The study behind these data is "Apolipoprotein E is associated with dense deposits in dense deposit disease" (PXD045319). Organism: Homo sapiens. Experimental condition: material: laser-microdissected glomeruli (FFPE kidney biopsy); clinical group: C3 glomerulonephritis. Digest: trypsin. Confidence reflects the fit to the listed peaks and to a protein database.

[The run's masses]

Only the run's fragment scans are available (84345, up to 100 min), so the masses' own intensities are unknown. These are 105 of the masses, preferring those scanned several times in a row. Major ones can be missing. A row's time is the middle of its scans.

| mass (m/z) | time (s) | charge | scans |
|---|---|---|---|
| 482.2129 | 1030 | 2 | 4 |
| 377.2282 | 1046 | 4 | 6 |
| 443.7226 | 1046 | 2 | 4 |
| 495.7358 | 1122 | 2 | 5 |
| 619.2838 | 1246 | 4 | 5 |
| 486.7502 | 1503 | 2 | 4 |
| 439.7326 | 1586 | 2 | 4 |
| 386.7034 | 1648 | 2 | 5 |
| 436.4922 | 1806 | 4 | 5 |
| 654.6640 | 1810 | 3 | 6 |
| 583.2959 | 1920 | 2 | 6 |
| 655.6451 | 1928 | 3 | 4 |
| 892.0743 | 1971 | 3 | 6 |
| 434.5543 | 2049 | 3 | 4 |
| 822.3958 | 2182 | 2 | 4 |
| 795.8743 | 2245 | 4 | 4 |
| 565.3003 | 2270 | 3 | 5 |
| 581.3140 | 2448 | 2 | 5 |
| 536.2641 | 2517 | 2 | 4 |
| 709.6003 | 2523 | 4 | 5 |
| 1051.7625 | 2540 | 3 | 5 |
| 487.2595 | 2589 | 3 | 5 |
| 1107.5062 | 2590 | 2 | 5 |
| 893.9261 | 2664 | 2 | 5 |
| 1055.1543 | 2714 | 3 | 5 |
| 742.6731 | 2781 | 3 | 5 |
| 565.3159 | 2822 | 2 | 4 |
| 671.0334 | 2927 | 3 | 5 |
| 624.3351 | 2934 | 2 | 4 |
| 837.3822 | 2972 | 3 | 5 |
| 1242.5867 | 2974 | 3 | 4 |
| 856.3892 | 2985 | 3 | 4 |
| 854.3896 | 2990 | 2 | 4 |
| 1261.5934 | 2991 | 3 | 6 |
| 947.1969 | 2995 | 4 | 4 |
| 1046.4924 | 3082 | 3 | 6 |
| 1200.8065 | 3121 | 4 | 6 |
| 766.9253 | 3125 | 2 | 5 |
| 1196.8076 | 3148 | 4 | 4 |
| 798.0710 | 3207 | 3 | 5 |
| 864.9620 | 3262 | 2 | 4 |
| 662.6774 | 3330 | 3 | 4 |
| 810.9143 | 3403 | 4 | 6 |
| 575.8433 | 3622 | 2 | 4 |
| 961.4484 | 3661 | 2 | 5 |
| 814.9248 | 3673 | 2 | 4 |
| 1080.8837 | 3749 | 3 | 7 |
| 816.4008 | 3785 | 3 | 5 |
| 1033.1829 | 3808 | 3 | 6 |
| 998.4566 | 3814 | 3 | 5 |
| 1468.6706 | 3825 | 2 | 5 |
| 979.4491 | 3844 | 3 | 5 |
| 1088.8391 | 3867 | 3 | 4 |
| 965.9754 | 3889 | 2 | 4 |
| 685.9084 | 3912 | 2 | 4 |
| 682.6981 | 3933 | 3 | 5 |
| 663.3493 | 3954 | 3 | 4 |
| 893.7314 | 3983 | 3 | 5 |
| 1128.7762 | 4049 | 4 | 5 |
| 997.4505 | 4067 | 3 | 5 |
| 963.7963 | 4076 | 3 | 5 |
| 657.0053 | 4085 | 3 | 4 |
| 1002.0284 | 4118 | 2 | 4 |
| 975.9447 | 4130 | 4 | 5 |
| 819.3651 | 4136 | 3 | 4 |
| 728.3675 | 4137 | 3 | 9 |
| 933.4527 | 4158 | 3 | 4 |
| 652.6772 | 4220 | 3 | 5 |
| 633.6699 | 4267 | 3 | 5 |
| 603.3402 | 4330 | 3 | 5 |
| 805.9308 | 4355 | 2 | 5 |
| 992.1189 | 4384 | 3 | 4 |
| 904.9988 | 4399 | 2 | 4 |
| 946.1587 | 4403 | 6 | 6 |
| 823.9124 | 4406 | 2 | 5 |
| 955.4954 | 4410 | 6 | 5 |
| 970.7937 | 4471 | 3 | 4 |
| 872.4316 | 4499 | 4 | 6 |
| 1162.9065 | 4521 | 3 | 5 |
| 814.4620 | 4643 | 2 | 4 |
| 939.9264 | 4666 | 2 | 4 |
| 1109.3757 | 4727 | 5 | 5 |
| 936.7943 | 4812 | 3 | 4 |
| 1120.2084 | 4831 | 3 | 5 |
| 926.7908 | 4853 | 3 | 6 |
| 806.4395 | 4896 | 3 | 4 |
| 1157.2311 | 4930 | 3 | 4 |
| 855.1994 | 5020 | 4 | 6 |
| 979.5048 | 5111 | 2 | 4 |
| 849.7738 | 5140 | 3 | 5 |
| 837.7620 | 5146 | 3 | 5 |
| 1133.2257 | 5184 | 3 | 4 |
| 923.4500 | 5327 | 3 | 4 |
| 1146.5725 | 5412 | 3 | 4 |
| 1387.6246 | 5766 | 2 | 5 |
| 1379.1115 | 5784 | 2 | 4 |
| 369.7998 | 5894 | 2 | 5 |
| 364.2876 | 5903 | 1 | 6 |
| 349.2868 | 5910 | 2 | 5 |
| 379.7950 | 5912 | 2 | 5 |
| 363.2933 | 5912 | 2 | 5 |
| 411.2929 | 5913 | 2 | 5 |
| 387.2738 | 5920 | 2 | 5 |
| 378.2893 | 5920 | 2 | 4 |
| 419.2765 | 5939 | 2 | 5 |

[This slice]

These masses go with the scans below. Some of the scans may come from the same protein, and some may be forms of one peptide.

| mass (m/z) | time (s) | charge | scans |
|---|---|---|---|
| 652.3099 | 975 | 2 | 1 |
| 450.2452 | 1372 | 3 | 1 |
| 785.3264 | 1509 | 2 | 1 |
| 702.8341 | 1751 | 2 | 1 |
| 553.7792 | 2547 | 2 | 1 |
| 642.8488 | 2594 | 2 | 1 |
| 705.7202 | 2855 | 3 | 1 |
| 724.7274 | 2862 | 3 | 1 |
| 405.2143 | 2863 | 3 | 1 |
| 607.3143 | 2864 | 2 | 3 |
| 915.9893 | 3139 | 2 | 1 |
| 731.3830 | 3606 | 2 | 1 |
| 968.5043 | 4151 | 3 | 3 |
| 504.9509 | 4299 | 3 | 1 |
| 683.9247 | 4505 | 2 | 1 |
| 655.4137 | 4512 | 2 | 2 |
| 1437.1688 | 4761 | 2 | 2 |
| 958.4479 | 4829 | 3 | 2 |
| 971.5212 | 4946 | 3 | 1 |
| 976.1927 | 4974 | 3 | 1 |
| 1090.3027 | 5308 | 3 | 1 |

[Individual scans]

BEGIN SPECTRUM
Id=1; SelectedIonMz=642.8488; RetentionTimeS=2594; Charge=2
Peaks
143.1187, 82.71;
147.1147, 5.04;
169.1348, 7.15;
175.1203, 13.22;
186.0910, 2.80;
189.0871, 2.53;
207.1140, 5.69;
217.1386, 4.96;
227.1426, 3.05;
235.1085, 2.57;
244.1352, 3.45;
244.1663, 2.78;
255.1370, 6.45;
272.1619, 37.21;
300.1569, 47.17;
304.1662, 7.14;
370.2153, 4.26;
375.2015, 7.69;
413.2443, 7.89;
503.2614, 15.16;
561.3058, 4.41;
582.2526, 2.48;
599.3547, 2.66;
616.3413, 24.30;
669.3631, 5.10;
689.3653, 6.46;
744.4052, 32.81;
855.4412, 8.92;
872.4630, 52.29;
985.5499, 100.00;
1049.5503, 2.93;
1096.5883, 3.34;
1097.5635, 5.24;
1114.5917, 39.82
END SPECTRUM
Assignment: (cam)-LELQQLQAER, 75%
Source protein: Nestin (NES, P48681), if the peptide is right
Ions assigned:
143.1187: a1
175.1203: y1
272.1619: a2
300.1569: b2
304.1662: y2
375.2015: y3
413.2443: b3
503.2614: y4
616.3413: y5
669.3631: b5
744.4052: y6
855.4412: y7-NH3
872.4630: y7
985.5499: y8
1096.5883: y9-H2O
1097.5635: y9-NH3
1114.5917: y9

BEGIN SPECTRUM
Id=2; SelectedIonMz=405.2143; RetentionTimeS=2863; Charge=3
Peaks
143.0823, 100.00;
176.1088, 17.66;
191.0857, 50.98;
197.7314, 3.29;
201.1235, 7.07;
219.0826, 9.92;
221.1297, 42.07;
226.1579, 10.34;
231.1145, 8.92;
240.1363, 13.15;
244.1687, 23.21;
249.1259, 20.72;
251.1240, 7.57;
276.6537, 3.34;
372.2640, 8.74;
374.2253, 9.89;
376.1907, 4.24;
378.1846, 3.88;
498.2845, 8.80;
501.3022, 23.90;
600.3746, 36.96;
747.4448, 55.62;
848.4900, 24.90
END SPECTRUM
Assignment: SMFTFVEKPK, 99%
Source protein: Isoform 2 of Synaptopodin (SYNPO, Q8N3V7-2) (or a close relative)
Ions assigned:
191.0857: a2
219.0826: b2
221.1297: internal FT-CO
226.1579: y2-H2O
231.1145: internal FT-H2O
244.1687: y2
249.1259: internal FT
372.2640: y3
374.2253: y6++
376.1907: internal FVE
498.2845: y8++
501.3022: y4
600.3746: y5
747.4448: y6
848.4900: y7

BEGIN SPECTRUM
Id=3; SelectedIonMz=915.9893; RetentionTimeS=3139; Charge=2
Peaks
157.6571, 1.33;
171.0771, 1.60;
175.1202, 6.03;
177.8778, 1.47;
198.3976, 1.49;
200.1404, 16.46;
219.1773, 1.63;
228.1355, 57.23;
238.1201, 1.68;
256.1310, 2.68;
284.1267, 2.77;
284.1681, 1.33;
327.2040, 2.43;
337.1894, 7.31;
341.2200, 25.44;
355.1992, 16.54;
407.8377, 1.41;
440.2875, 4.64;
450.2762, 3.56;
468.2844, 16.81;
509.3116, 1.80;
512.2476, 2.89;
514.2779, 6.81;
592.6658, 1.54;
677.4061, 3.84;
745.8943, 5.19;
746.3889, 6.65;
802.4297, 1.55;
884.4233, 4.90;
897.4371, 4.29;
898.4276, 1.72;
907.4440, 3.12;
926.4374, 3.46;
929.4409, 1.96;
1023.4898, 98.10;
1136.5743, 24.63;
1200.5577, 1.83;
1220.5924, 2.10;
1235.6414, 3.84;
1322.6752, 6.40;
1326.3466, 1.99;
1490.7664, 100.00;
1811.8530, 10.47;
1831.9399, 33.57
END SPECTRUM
Assignment: (cam)-VAIPASVLPGPEEPGGQR, 70%
Source protein: Nestin (NES, P48681), if the peptide is right
Ions assigned:
175.1202: y1
200.1404: a2
228.1355: b2
238.1201: internal PAS-H2O
256.1310: internal PAS
284.1267: internal GPE
341.2200: b3
355.1992: internal PASV
468.2844: internal PASVL
509.3116: b5
512.2476: y10++
514.2779: y5
677.4061: b7-H2O
745.8943: y15++
802.4297: y16++
926.4374: y9
1023.4898: y10
1136.5743: y11
1235.6414: y12
1322.6752: y13
1490.7664: y15

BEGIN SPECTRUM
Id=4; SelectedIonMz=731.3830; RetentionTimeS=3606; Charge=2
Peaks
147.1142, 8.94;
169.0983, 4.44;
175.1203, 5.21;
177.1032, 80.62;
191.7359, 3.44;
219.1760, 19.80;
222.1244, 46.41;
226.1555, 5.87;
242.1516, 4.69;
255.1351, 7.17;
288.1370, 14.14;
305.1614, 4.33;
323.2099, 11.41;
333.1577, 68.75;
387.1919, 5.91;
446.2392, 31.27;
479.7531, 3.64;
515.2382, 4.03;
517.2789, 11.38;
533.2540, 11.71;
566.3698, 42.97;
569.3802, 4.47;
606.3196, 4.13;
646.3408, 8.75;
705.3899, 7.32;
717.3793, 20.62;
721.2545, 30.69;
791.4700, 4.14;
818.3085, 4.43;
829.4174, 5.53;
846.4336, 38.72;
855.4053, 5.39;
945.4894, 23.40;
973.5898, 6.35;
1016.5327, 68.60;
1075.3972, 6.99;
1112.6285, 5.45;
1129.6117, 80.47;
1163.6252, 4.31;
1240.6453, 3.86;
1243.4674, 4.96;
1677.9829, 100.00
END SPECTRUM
Assignment: (cam)-FQLAVEALEQEK, 70%
Source protein: Nestin (NES, P48681), if the peptide is right
Ions assigned:
147.1142: y1
177.1032: a1
242.1516: internal QL
305.1614: a2
333.1577: b2
387.1919: y3-NH3
446.2392: b3
515.2382: y4-H2O
517.2789: b4
533.2540: y4
646.3408: y5
717.3793: y6
846.4336: y7
945.4894: y8
1016.5327: y9
1129.6117: y10
1240.6453: y11-NH3

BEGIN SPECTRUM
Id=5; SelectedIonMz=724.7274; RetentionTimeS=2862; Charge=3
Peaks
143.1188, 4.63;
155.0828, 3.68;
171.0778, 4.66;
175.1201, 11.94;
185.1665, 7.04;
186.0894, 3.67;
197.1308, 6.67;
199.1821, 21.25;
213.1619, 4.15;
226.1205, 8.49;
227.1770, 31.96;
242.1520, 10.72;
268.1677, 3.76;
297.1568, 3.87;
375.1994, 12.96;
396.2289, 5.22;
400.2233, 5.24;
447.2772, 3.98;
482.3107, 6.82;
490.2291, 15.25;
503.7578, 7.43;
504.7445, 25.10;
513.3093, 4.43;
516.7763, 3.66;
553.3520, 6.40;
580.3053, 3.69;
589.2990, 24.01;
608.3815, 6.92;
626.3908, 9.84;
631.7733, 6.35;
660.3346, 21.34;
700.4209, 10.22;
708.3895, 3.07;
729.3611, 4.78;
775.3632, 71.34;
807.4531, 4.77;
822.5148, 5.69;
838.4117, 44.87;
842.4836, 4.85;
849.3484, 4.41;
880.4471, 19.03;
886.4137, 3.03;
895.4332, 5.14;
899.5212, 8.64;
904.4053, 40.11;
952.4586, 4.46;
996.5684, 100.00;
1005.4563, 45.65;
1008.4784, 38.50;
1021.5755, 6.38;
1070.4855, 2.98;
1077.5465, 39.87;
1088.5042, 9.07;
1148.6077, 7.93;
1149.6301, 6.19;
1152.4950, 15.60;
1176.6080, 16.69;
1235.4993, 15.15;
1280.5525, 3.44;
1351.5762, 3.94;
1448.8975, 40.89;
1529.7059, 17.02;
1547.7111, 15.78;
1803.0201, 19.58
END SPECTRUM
Assignment: no confident match

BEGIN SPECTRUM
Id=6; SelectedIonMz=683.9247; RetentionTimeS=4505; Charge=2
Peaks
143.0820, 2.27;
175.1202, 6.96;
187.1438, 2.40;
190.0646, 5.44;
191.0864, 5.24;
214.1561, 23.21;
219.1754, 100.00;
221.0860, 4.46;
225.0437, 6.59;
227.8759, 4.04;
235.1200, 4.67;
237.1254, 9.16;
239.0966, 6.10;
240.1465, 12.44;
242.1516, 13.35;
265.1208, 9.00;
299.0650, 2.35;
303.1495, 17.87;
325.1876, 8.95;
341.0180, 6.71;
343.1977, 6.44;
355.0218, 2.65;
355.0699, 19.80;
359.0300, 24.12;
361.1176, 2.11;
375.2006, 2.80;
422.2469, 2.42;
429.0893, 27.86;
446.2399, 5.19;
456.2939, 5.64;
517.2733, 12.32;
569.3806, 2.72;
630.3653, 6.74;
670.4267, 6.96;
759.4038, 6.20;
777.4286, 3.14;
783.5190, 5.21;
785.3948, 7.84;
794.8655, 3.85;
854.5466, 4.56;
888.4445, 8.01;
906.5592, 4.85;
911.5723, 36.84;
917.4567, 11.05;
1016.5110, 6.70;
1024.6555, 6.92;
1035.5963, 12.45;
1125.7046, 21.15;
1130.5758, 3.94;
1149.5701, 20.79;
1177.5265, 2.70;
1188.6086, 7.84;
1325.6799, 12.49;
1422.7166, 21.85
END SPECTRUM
Assignment: (cam)-ALTLGALTLPLAR, 60%
Source protein: Extended synaptotagmin-1 (ESYT1, Q9BSJ8), if the peptide is right
Ions assigned:
175.1202: y1
214.1561: a2
242.1516: b2
325.1876: b3-H2O
343.1977: b3
456.2939: y4
569.3806: y5
670.4267: y6
783.5190: y7
854.5466: y8
911.5723: b9
1024.6555: y10
1125.7046: y11

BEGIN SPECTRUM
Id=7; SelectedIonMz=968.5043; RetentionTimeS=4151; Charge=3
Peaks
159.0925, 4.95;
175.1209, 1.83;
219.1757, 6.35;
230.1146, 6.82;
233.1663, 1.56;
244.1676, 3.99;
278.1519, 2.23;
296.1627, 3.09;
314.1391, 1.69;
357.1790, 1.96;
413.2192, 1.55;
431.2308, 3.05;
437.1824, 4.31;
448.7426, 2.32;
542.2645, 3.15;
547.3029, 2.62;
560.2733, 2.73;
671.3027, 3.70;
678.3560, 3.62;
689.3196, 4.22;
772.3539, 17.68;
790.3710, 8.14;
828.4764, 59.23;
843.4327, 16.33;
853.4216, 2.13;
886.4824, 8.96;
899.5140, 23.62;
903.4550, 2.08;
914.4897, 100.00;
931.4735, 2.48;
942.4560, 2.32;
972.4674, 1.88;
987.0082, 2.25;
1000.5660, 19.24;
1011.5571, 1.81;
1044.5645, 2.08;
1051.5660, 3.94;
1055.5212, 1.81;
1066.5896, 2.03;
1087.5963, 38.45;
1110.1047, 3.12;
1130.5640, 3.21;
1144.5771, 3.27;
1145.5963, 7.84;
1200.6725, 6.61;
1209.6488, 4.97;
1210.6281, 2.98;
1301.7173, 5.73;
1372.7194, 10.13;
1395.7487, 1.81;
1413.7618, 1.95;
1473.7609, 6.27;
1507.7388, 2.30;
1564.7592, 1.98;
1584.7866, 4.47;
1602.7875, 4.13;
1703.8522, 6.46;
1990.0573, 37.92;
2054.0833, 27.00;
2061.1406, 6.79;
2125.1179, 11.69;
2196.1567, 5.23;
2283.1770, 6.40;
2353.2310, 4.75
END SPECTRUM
Assignment: (cam)-RPLGNFTAPPTYTETLSTAPLASWVR, 30%
Source protein: Isoform 2 of Synaptopodin (SYNPO, Q8N3V7-2) (or a close relative), if the peptide is right
Ions assigned:
159.0925: immonium W
175.1209: y1
278.1519: internal PPT-H2O
296.1627: internal PPT
357.1790: internal STAP
413.2192: b7-H2O++
448.7426: b8-H2O++
547.3029: y4
560.2733: internal PPTYT
678.3560: b12-NH3++
689.3196: internal PPTYTE
828.4764: y7
843.4327: b15-H2O++
899.5140: y8
914.4897: b8
987.0082: y18-NH3++
1000.5660: y9
1011.5571: b9
1087.5963: y10
1200.6725: y11
1209.6488: b11
1301.7173: y12
1372.7194: b12
1413.7618: y13-NH3
1473.7609: b13
1584.7866: b14-H2O
1602.7875: b14
1703.8522: b15
1990.0573: y18

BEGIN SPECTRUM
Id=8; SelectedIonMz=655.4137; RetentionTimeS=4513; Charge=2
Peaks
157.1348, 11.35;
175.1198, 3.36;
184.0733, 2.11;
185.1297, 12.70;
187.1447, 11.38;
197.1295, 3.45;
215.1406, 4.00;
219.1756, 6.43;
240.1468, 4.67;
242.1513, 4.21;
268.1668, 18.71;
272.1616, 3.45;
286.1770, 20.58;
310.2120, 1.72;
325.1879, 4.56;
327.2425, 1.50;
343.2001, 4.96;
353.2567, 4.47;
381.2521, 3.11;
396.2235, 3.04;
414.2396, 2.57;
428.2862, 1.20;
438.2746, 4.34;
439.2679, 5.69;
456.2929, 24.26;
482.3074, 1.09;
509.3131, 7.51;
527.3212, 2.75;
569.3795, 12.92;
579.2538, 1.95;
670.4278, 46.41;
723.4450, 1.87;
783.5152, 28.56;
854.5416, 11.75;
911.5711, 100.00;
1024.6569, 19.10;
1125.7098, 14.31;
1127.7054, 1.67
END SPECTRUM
Assignment: ALTLGALTLPLAR, 99%
Source protein: Extended synaptotagmin-1 (ESYT1, Q9BSJ8)
Ions assigned:
157.1348: a2
175.1198: y1
185.1297: b2
187.1447: internal LT-CO
197.1295: internal LT-H2O
215.1406: internal LT
242.1513: internal LGA
268.1668: b3-H2O
272.1616: internal TLG
286.1770: b3
343.2001: internal TLGA
381.2521: b4-H2O
438.2746: b5-H2O
439.2679: y4-NH3
456.2929: y4
509.3131: b6-H2O
527.3212: b6
569.3795: y5
670.4278: y6
723.4450: b8-H2O
783.5152: y7
854.5416: b9
911.5711: y9
1024.6569: y10
1125.7098: y11

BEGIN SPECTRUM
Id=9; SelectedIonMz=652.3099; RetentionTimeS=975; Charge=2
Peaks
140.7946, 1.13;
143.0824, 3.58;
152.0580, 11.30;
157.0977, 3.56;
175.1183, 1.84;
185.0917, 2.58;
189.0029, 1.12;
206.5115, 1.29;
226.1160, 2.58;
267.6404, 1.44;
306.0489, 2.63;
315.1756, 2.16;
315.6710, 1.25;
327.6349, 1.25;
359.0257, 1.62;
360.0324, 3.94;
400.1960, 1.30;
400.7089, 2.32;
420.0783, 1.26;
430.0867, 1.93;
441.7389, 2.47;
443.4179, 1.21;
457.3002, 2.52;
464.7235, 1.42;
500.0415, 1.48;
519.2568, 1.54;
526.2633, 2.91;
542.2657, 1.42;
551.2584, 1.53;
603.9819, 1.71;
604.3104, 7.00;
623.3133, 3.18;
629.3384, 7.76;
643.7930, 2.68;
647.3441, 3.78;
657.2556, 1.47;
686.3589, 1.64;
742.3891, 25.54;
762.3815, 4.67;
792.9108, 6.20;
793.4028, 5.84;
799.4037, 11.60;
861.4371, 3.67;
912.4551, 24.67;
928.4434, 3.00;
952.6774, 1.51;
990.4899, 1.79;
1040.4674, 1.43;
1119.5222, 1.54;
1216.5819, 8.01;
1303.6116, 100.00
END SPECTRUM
Assignment: SPEEVDKESQR, 99%
Source protein: Nestin (NES, P48681)
Ions assigned:
157.0977: a2
175.1183: y1
185.0917: b2
315.1756: y5-H2O++
519.2568: y4
551.2584: y9-H2O++
629.3384: y5-H2O
643.7930: parent-NH3++
647.3441: y5
762.3815: y6
861.4371: y7
990.4899: y8
1119.5222: y9
1216.5819: y10
1303.6116: parent

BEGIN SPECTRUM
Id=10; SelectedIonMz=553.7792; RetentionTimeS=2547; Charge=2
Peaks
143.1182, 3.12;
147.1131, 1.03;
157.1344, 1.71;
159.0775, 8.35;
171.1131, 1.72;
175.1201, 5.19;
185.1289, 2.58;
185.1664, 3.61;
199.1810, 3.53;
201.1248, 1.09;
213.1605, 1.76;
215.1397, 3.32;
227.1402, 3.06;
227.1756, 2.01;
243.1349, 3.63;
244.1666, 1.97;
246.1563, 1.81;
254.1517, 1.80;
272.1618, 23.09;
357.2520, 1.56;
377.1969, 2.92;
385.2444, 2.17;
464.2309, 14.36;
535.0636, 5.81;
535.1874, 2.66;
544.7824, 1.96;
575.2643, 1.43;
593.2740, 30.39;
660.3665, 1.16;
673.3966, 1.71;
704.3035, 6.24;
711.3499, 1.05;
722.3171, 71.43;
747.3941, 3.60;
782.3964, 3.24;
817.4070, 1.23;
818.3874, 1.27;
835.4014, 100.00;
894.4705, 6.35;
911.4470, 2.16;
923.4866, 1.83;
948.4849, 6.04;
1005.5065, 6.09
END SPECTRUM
Assignment: TGILEESMAR, 99%
Source protein: Isoform 2 of Synaptopodin (SYNPO, Q8N3V7-2) (or a close relative)
Ions assigned:
143.1182: internal GI-CO
159.0775: b2
171.1131: internal GI
175.1201: y1
199.1810: internal IL-CO
215.1397: internal LE-CO
227.1756: internal IL
243.1349: internal LE
244.1666: a3
246.1563: y2
254.1517: b3-H2O
272.1618: b3
357.2520: a4
377.1969: y3
385.2444: b4
464.2309: y4
575.2643: y5-H2O
593.2740: y5
704.3035: y6-H2O
722.3171: y6
835.4014: y7
948.4849: y8
1005.5065: y9

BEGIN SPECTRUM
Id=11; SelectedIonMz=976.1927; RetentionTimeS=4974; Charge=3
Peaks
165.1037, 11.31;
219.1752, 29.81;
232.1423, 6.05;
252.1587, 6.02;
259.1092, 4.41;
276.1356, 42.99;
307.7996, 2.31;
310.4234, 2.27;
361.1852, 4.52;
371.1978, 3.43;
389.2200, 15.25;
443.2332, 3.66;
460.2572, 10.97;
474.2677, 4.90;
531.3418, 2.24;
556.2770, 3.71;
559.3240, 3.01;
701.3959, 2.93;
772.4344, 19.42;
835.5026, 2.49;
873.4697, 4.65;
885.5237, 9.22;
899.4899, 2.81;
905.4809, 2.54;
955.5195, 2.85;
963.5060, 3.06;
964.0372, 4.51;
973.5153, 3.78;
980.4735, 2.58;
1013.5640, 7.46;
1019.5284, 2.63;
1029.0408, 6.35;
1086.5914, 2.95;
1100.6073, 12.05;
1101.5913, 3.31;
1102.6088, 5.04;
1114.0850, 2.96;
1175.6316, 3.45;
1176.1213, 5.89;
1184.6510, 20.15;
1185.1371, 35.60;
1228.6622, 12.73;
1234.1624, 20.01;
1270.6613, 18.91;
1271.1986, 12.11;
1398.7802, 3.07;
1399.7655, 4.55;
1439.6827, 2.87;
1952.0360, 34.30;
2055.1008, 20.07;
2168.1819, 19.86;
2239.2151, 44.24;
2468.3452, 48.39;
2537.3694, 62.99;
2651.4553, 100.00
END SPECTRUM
Assignment: FQLAVEALEQEK(me)QGLQSQIAQVLEGR, 65%; else FQLAVEALEQE(me)KQGLQSQIAQVLEGR, 15%
Positional isomers that this scan does not fully resolve.
Source protein: Nestin (NES, P48681)
Ions assigned, taking the likeliest candidate:
232.1423: y2
259.1092: b2-NH3
276.1356: b2
361.1852: y3
389.2200: b3
443.2332: b4-NH3
460.2572: b4
474.2677: y4
559.3240: b5
701.3959: y6
772.4344: y7
885.5237: y8
899.4899: y16++
905.4809: b16-NH3++
1013.5640: y9
1019.5284: y18-NH3++
1100.6073: y10
1175.6316: y21-H2O++
1176.1213: y21-NH3++
1228.6622: y11
1234.1624: y22++
1398.7802: y13
2055.1008: y18
2168.1819: y19
2239.2151: y20
2651.4553: y24

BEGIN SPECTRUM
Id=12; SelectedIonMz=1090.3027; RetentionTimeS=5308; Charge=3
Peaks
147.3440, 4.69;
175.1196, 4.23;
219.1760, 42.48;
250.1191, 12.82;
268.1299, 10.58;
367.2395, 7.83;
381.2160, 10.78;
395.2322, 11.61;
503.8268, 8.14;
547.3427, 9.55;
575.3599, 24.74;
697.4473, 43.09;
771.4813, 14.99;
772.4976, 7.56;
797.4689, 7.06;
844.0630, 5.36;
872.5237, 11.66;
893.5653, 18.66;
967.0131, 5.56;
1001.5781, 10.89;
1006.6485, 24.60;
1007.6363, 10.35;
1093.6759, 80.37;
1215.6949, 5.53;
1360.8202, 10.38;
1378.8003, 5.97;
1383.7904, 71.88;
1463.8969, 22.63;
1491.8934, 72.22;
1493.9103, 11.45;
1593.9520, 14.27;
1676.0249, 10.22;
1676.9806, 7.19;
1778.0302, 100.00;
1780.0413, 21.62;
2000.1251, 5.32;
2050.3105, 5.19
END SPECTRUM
Assignment: (cam)-RLGSLLPVLSPTSLPSPLPATLETPVPAFLK, 30%
Source protein: Nestin (NES, P48681), if the peptide is right
Ions assigned:
395.2322: internal LPSP
503.8268: b9++
547.3427: b10++
575.3599: y5
697.4473: b6
771.4813: y7
797.4689: y15++
872.5237: y8
893.5653: b8
1001.5781: y9
1006.6485: b9
1093.6759: b10
1215.6949: y11
1360.8202: b13-H2O
1378.8003: b13
1383.7904: y13
1463.8969: a14
1491.8934: b14
1593.9520: y15
1778.0302: y17

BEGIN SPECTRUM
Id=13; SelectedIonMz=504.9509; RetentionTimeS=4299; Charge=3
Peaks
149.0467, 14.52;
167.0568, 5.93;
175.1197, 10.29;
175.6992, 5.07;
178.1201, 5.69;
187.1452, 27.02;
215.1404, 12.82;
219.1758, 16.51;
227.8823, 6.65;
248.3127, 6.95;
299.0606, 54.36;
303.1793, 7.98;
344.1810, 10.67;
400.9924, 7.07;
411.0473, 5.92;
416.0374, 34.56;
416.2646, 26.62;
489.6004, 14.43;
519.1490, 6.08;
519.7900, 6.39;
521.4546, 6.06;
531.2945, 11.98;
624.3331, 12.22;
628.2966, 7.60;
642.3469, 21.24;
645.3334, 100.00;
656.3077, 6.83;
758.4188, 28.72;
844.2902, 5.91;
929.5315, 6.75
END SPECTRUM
Assignment: TLELQGLINDLQR, 99%
Source protein: Desmoplakin (DSP, P15924)
Ions assigned:
175.1197: y1
187.1452: a2
215.1404: b2
303.1793: y2
344.1810: b3
416.2646: y3
519.7900: y9-H2O++
531.2945: y4
624.3331: b6-H2O
642.3469: b6
645.3334: y5
758.4188: y6

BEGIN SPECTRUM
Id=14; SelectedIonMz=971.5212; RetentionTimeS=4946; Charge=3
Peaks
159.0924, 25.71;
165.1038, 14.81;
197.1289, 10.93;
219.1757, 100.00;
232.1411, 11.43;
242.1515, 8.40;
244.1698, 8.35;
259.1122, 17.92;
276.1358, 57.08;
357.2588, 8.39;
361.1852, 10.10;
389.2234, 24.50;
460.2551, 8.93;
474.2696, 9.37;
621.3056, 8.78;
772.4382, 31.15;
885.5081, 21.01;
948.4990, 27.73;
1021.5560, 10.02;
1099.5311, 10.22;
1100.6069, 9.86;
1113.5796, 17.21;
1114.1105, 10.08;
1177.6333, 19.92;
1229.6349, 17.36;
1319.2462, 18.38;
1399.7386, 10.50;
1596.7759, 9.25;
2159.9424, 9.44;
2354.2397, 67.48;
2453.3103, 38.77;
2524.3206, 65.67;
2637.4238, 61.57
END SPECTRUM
Assignment: FQLAVEALEQEKQGLQSQIAQVLEGR, 90%
Source protein: Nestin (NES, P48681)
Ions assigned:
232.1411: y2
242.1515: internal QL
259.1122: b2-NH3
276.1358: b2
361.1852: y3
389.2234: b3
460.2551: b4
474.2696: y4
772.4382: y7
885.5081: y8
1100.6069: y10
1177.6333: y21++
2354.2397: y21
2453.3103: y22
2524.3206: y23
2637.4238: y24

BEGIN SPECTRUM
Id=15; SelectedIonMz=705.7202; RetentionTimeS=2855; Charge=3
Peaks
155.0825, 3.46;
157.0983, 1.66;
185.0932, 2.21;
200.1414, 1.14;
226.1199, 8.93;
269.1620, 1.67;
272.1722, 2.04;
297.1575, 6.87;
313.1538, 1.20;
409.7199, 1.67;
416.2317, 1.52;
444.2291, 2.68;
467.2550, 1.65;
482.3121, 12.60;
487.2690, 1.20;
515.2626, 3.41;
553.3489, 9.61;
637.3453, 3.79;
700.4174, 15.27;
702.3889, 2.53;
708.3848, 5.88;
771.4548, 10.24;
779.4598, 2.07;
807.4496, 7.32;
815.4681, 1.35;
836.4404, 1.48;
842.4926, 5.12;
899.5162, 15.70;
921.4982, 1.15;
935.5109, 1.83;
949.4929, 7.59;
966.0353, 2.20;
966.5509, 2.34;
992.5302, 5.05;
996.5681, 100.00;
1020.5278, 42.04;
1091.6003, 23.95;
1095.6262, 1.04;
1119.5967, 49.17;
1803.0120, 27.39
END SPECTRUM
Assignment: SPQPARPGSAAVPGAAFAPIPR, 99%
Source protein: Isoform 2 of Synaptopodin (SYNPO, Q8N3V7-2)
Ions assigned:
155.0825: internal PG
157.0983: a2
185.0932: b2
226.1199: internal PQ
272.1722: y2
297.1575: internal QPA
313.1538: b3
444.2291: internal PGAAF
482.3121: y4
515.2626: internal PGAAFA
553.3489: y5
637.3453: b6
700.4174: y6
771.4548: y7
842.4926: y8
899.5162: y9
921.4982: a10
949.4929: b10
966.0353: y20++
992.5302: a11
996.5681: y10
1020.5278: b11
1091.6003: a12
1119.5967: b12
1803.0120: y19

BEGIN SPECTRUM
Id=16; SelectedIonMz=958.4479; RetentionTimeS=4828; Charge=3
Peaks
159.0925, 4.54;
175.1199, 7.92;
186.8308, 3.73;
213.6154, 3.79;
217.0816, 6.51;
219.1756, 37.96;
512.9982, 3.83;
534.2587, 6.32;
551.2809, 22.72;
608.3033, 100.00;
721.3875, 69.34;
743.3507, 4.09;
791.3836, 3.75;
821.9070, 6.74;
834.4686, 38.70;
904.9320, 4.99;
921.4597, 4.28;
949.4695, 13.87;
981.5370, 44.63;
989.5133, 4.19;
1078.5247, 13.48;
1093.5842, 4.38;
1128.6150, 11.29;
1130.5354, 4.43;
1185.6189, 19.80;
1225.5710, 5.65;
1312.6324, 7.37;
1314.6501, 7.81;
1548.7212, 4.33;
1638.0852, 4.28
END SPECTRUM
Assignment: TDLSFGSQIEFSC(cam)SEGFFLIGSTTSR, 99%
Source protein: C4b-binding protein alpha chain (C4BPA, P04003)
Ions assigned:
175.1199: y1
217.0816: b2
534.2587: y5-NH3
551.2809: y5
608.3033: y6
721.3875: y7
834.4686: y8
949.4695: b9
981.5370: y9
1078.5247: b10
1128.6150: y10
1185.6189: y11
1225.5710: b11
1314.6501: y12

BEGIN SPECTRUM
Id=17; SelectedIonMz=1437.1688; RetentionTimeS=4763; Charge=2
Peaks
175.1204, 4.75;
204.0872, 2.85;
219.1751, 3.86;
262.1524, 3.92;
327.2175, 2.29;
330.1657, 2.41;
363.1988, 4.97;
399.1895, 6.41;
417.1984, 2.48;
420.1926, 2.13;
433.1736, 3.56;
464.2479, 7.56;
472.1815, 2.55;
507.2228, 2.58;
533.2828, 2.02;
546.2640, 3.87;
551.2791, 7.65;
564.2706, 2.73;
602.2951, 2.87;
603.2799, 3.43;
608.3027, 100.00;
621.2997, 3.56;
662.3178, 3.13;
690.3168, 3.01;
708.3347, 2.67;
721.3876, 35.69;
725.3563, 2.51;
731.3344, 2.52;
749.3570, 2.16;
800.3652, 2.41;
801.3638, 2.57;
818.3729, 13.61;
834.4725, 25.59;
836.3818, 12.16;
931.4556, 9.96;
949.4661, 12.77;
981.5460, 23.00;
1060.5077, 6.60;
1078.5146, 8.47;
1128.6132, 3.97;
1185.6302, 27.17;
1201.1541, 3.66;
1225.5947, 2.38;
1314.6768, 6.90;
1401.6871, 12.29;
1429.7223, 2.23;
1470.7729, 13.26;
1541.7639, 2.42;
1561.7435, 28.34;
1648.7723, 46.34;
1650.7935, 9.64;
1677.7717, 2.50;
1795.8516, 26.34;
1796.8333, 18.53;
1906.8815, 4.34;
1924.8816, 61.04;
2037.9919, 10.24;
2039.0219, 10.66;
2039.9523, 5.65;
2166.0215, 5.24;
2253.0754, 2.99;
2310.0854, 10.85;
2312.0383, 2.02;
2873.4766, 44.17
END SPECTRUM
Same neutral mass as scan 16, in a different charge state. The peaks in common include scan 16's y5, y6, y7, y8, y9, y10, y11 and y12.
Assignment: TDLSFGSQIEFSC(cam)SEGFFLIGSTTSR, 99%
Source protein: C4b-binding protein alpha chain (C4BPA, P04003)
Ions assigned:
175.1204: y1
262.1524: y2
330.1657: b3
363.1988: y3
399.1895: b4-H2O
417.1984: b4
420.1926: internal FGSQ
464.2479: y4
546.2640: b5-H2O
551.2791: y5
564.2706: b5
603.2799: b6-H2O
608.3027: y6
621.2997: b6
690.3168: b7-H2O
708.3347: b7
721.3876: y7
818.3729: b8-H2O
834.4725: y8
836.3818: b8
931.4556: b9-H2O
949.4661: b9
981.5460: y9
1060.5077: b10-H2O
1078.5146: b10
1128.6132: y10
1185.6302: y11
1225.5947: b11
1314.6768: y12
1561.7435: y14
1648.7723: y15
1795.8516: y16
1906.8815: y17-H2O
1924.8816: y17
2037.9919: y18
2166.0215: y19
2253.0754: y20
2310.0854: y21

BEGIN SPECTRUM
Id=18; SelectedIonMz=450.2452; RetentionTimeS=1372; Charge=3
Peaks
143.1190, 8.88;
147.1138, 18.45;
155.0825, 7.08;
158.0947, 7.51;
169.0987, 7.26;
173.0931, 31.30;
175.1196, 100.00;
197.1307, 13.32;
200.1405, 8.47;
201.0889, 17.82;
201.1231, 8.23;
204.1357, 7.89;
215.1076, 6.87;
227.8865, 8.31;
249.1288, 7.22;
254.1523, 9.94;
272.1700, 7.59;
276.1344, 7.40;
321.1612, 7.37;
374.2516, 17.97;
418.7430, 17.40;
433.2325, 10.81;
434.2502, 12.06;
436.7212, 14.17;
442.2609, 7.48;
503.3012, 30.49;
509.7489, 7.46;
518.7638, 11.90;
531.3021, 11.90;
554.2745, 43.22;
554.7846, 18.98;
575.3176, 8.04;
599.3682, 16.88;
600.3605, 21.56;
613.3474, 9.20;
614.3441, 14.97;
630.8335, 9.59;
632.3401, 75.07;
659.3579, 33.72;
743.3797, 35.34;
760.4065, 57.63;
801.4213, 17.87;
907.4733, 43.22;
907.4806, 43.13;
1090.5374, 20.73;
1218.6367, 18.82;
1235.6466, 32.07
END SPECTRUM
Assignment: LKAEFQEEAKR, 99%
Source protein: Desmoplakin (DSP, P15924)
Ions assigned:
158.0947: y1-NH3
173.0931: internal AE-CO
175.1196: y1
200.1405: internal KA
201.0889: internal AE
276.1344: internal FQ
374.2516: y3
442.2609: b4
503.3012: y4
509.7489: y8-H2O++
518.7638: y8++
554.2745: y9++
632.3401: y5
743.3797: y6-NH3
760.4065: y6
907.4733: y7
1090.5374: y9-NH3
1218.6367: y10-NH3
1235.6466: y10

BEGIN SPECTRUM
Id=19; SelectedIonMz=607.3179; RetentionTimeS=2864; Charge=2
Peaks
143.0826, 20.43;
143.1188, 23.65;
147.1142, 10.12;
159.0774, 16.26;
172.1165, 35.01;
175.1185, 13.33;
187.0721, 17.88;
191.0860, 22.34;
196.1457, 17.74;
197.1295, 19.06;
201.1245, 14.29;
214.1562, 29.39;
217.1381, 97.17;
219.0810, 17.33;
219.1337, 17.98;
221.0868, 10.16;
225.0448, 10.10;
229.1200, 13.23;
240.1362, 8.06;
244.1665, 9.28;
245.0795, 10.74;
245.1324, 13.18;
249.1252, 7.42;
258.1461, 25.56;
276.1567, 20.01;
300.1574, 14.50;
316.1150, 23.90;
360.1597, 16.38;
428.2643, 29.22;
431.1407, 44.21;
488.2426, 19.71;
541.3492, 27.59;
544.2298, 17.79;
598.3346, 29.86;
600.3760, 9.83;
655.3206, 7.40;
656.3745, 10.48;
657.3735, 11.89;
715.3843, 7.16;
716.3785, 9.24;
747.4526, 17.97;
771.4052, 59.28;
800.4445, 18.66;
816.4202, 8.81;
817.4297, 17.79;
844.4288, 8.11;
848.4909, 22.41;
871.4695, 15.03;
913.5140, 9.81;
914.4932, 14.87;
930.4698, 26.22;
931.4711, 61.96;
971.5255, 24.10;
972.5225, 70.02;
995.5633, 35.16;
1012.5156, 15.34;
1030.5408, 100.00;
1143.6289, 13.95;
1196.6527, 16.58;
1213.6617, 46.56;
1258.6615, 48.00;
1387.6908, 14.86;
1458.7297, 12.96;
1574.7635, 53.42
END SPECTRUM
Same neutral mass as scan 2, in a different charge state and at about the same time. Recurring here: that scan's b2, y2, y5, y6 and y7.
Assignment: SMFTFVEKPK, 90%
Source protein: Isoform 2 of Synaptopodin (SYNPO, Q8N3V7-2) (or a close relative)
Ions assigned:
147.1142: y1
191.0860: a2
219.0810: b2
244.1665: y2
600.3760: y5
747.4526: y6
848.4909: y7
995.5633: y8

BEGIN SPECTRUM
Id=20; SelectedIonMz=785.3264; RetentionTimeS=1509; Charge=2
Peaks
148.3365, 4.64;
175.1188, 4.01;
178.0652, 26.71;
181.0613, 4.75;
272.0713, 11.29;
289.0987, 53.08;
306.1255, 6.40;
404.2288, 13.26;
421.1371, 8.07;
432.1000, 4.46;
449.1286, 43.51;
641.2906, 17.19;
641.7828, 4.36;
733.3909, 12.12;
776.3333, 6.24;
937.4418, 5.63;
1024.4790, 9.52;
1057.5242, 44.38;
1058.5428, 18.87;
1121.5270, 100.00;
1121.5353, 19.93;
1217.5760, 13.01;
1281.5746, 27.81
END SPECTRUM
Assignment: C(cam)QC(cam)PSGM(ox)TLDATGR, 99%
Source protein: Fibrillin-1 (FBN1, P35555)
Ions assigned:
175.1188: y1
272.0713: b2-NH3
289.0987: b2
404.2288: y4
421.1371: a3
432.1000: b3-NH3
449.1286: b3
641.2906: y12++
733.3909: y7
776.3333: parent-H2O++
937.4418: y9
1024.4790: y10
1121.5270: y11
1281.5746: y12

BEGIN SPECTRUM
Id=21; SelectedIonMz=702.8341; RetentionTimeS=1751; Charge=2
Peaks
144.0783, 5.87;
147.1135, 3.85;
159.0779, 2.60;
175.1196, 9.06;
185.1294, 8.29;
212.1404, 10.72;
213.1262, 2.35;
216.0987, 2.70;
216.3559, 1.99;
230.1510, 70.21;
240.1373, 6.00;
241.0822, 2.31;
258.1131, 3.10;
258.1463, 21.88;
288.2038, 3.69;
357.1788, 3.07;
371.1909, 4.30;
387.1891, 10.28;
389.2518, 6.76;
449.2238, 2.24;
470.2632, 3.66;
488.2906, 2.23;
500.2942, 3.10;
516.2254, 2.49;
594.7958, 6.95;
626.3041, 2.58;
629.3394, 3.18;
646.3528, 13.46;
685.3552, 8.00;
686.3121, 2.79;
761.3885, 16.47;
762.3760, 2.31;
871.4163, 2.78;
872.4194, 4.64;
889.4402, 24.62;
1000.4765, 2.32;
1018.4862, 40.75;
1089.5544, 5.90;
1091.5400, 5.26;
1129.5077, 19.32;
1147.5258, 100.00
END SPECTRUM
Assignment: (cam)-SLEEQDQETLR, 65%
Source protein: Nestin (NES, P48681), if the peptide is right
Ions assigned:
175.1196: y1
230.1510: a2
240.1373: b2-H2O
258.1463: b2
288.2038: y2
387.1891: b3
389.2518: y3
646.3528: y5
761.3885: y6
872.4194: y7-NH3
889.4402: y7
1000.4765: y8-H2O
1018.4862: y8
1129.5077: y9-H2O
1147.5258: y9

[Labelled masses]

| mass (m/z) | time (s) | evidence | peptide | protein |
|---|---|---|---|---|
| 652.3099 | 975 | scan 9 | SPEEVDKESQR | NES |
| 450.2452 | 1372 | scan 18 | LKAEFQEEAKR | DSP |
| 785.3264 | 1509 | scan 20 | C(cam)QC(cam)PSGM(ox)TLDATGR | FBN1 |
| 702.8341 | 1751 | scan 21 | (cam)-SLEEQDQETLR (uncertain) | NES, if the peptide is right |
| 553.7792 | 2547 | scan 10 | TGILEESMAR | SYNPO (or a close relative) |
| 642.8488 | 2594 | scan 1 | (cam)-LELQQLQAER (uncertain) | NES, if the peptide is right |
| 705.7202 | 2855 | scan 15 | SPQPARPGSAAVPGAAFAPIPR | SYNPO |
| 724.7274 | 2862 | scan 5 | unknown | - |
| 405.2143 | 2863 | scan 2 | SMFTFVEKPK | SYNPO (or a close relative) |
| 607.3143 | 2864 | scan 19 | SMFTFVEKPK | SYNPO (or a close relative) |
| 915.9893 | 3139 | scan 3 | (cam)-VAIPASVLPGPEEPGGQR (uncertain) | NES, if the peptide is right |
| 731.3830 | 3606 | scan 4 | (cam)-FQLAVEALEQEK (uncertain) | NES, if the peptide is right |
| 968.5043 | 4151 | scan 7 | (cam)-RPLGNFTAPPTYTETLSTAPLASWVR (only a guess) | SYNPO (or a close relative), if the peptide is right |
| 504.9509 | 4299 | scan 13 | TLELQGLINDLQR | DSP |
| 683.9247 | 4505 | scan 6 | (cam)-ALTLGALTLPLAR (uncertain) | ESYT1, if the peptide is right |
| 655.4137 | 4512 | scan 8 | ALTLGALTLPLAR | ESYT1 |
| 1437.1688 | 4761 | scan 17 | TDLSFGSQIEFSC(cam)SEGFFLIGSTTSR | C4BPA |
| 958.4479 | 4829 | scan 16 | TDLSFGSQIEFSC(cam)SEGFFLIGSTTSR | C4BPA |
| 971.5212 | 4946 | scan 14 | FQLAVEALEQEKQGLQSQIAQVLEGR | NES |
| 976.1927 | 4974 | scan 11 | FQLAVEALEQEK(me)QGLQSQIAQVLEGR (site uncertain) | NES |
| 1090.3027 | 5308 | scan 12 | (cam)-RLGSLLPVLSPTSLPSPLPATLETPVPAFLK (only a guess) | NES, if the peptide is right |

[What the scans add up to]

- Scans 2, 10, 15 and 19: 3 peptides of Isoform 2 of Synaptopodin (SYNPO, Q8N3V7-2). These scans cover residues 364-373, 379-388 and 804-825 of its 903 residues. 2 of the peptides could also come from a close relative. Scan 7 may belong here too.
- Scans 9, 11 and 14: 2 peptides of Nestin (NES, P48681). These scans cover residues 260-285 and 905-915 of its 1621 residues. Scans 1, 3, 4, 12 and 21 may belong here too.
- Scans 13 and 18: 2 peptides of Desmoplakin (DSP, P15924). These scans cover residues 1330-1340 and 1763-1775 of its 2871 residues.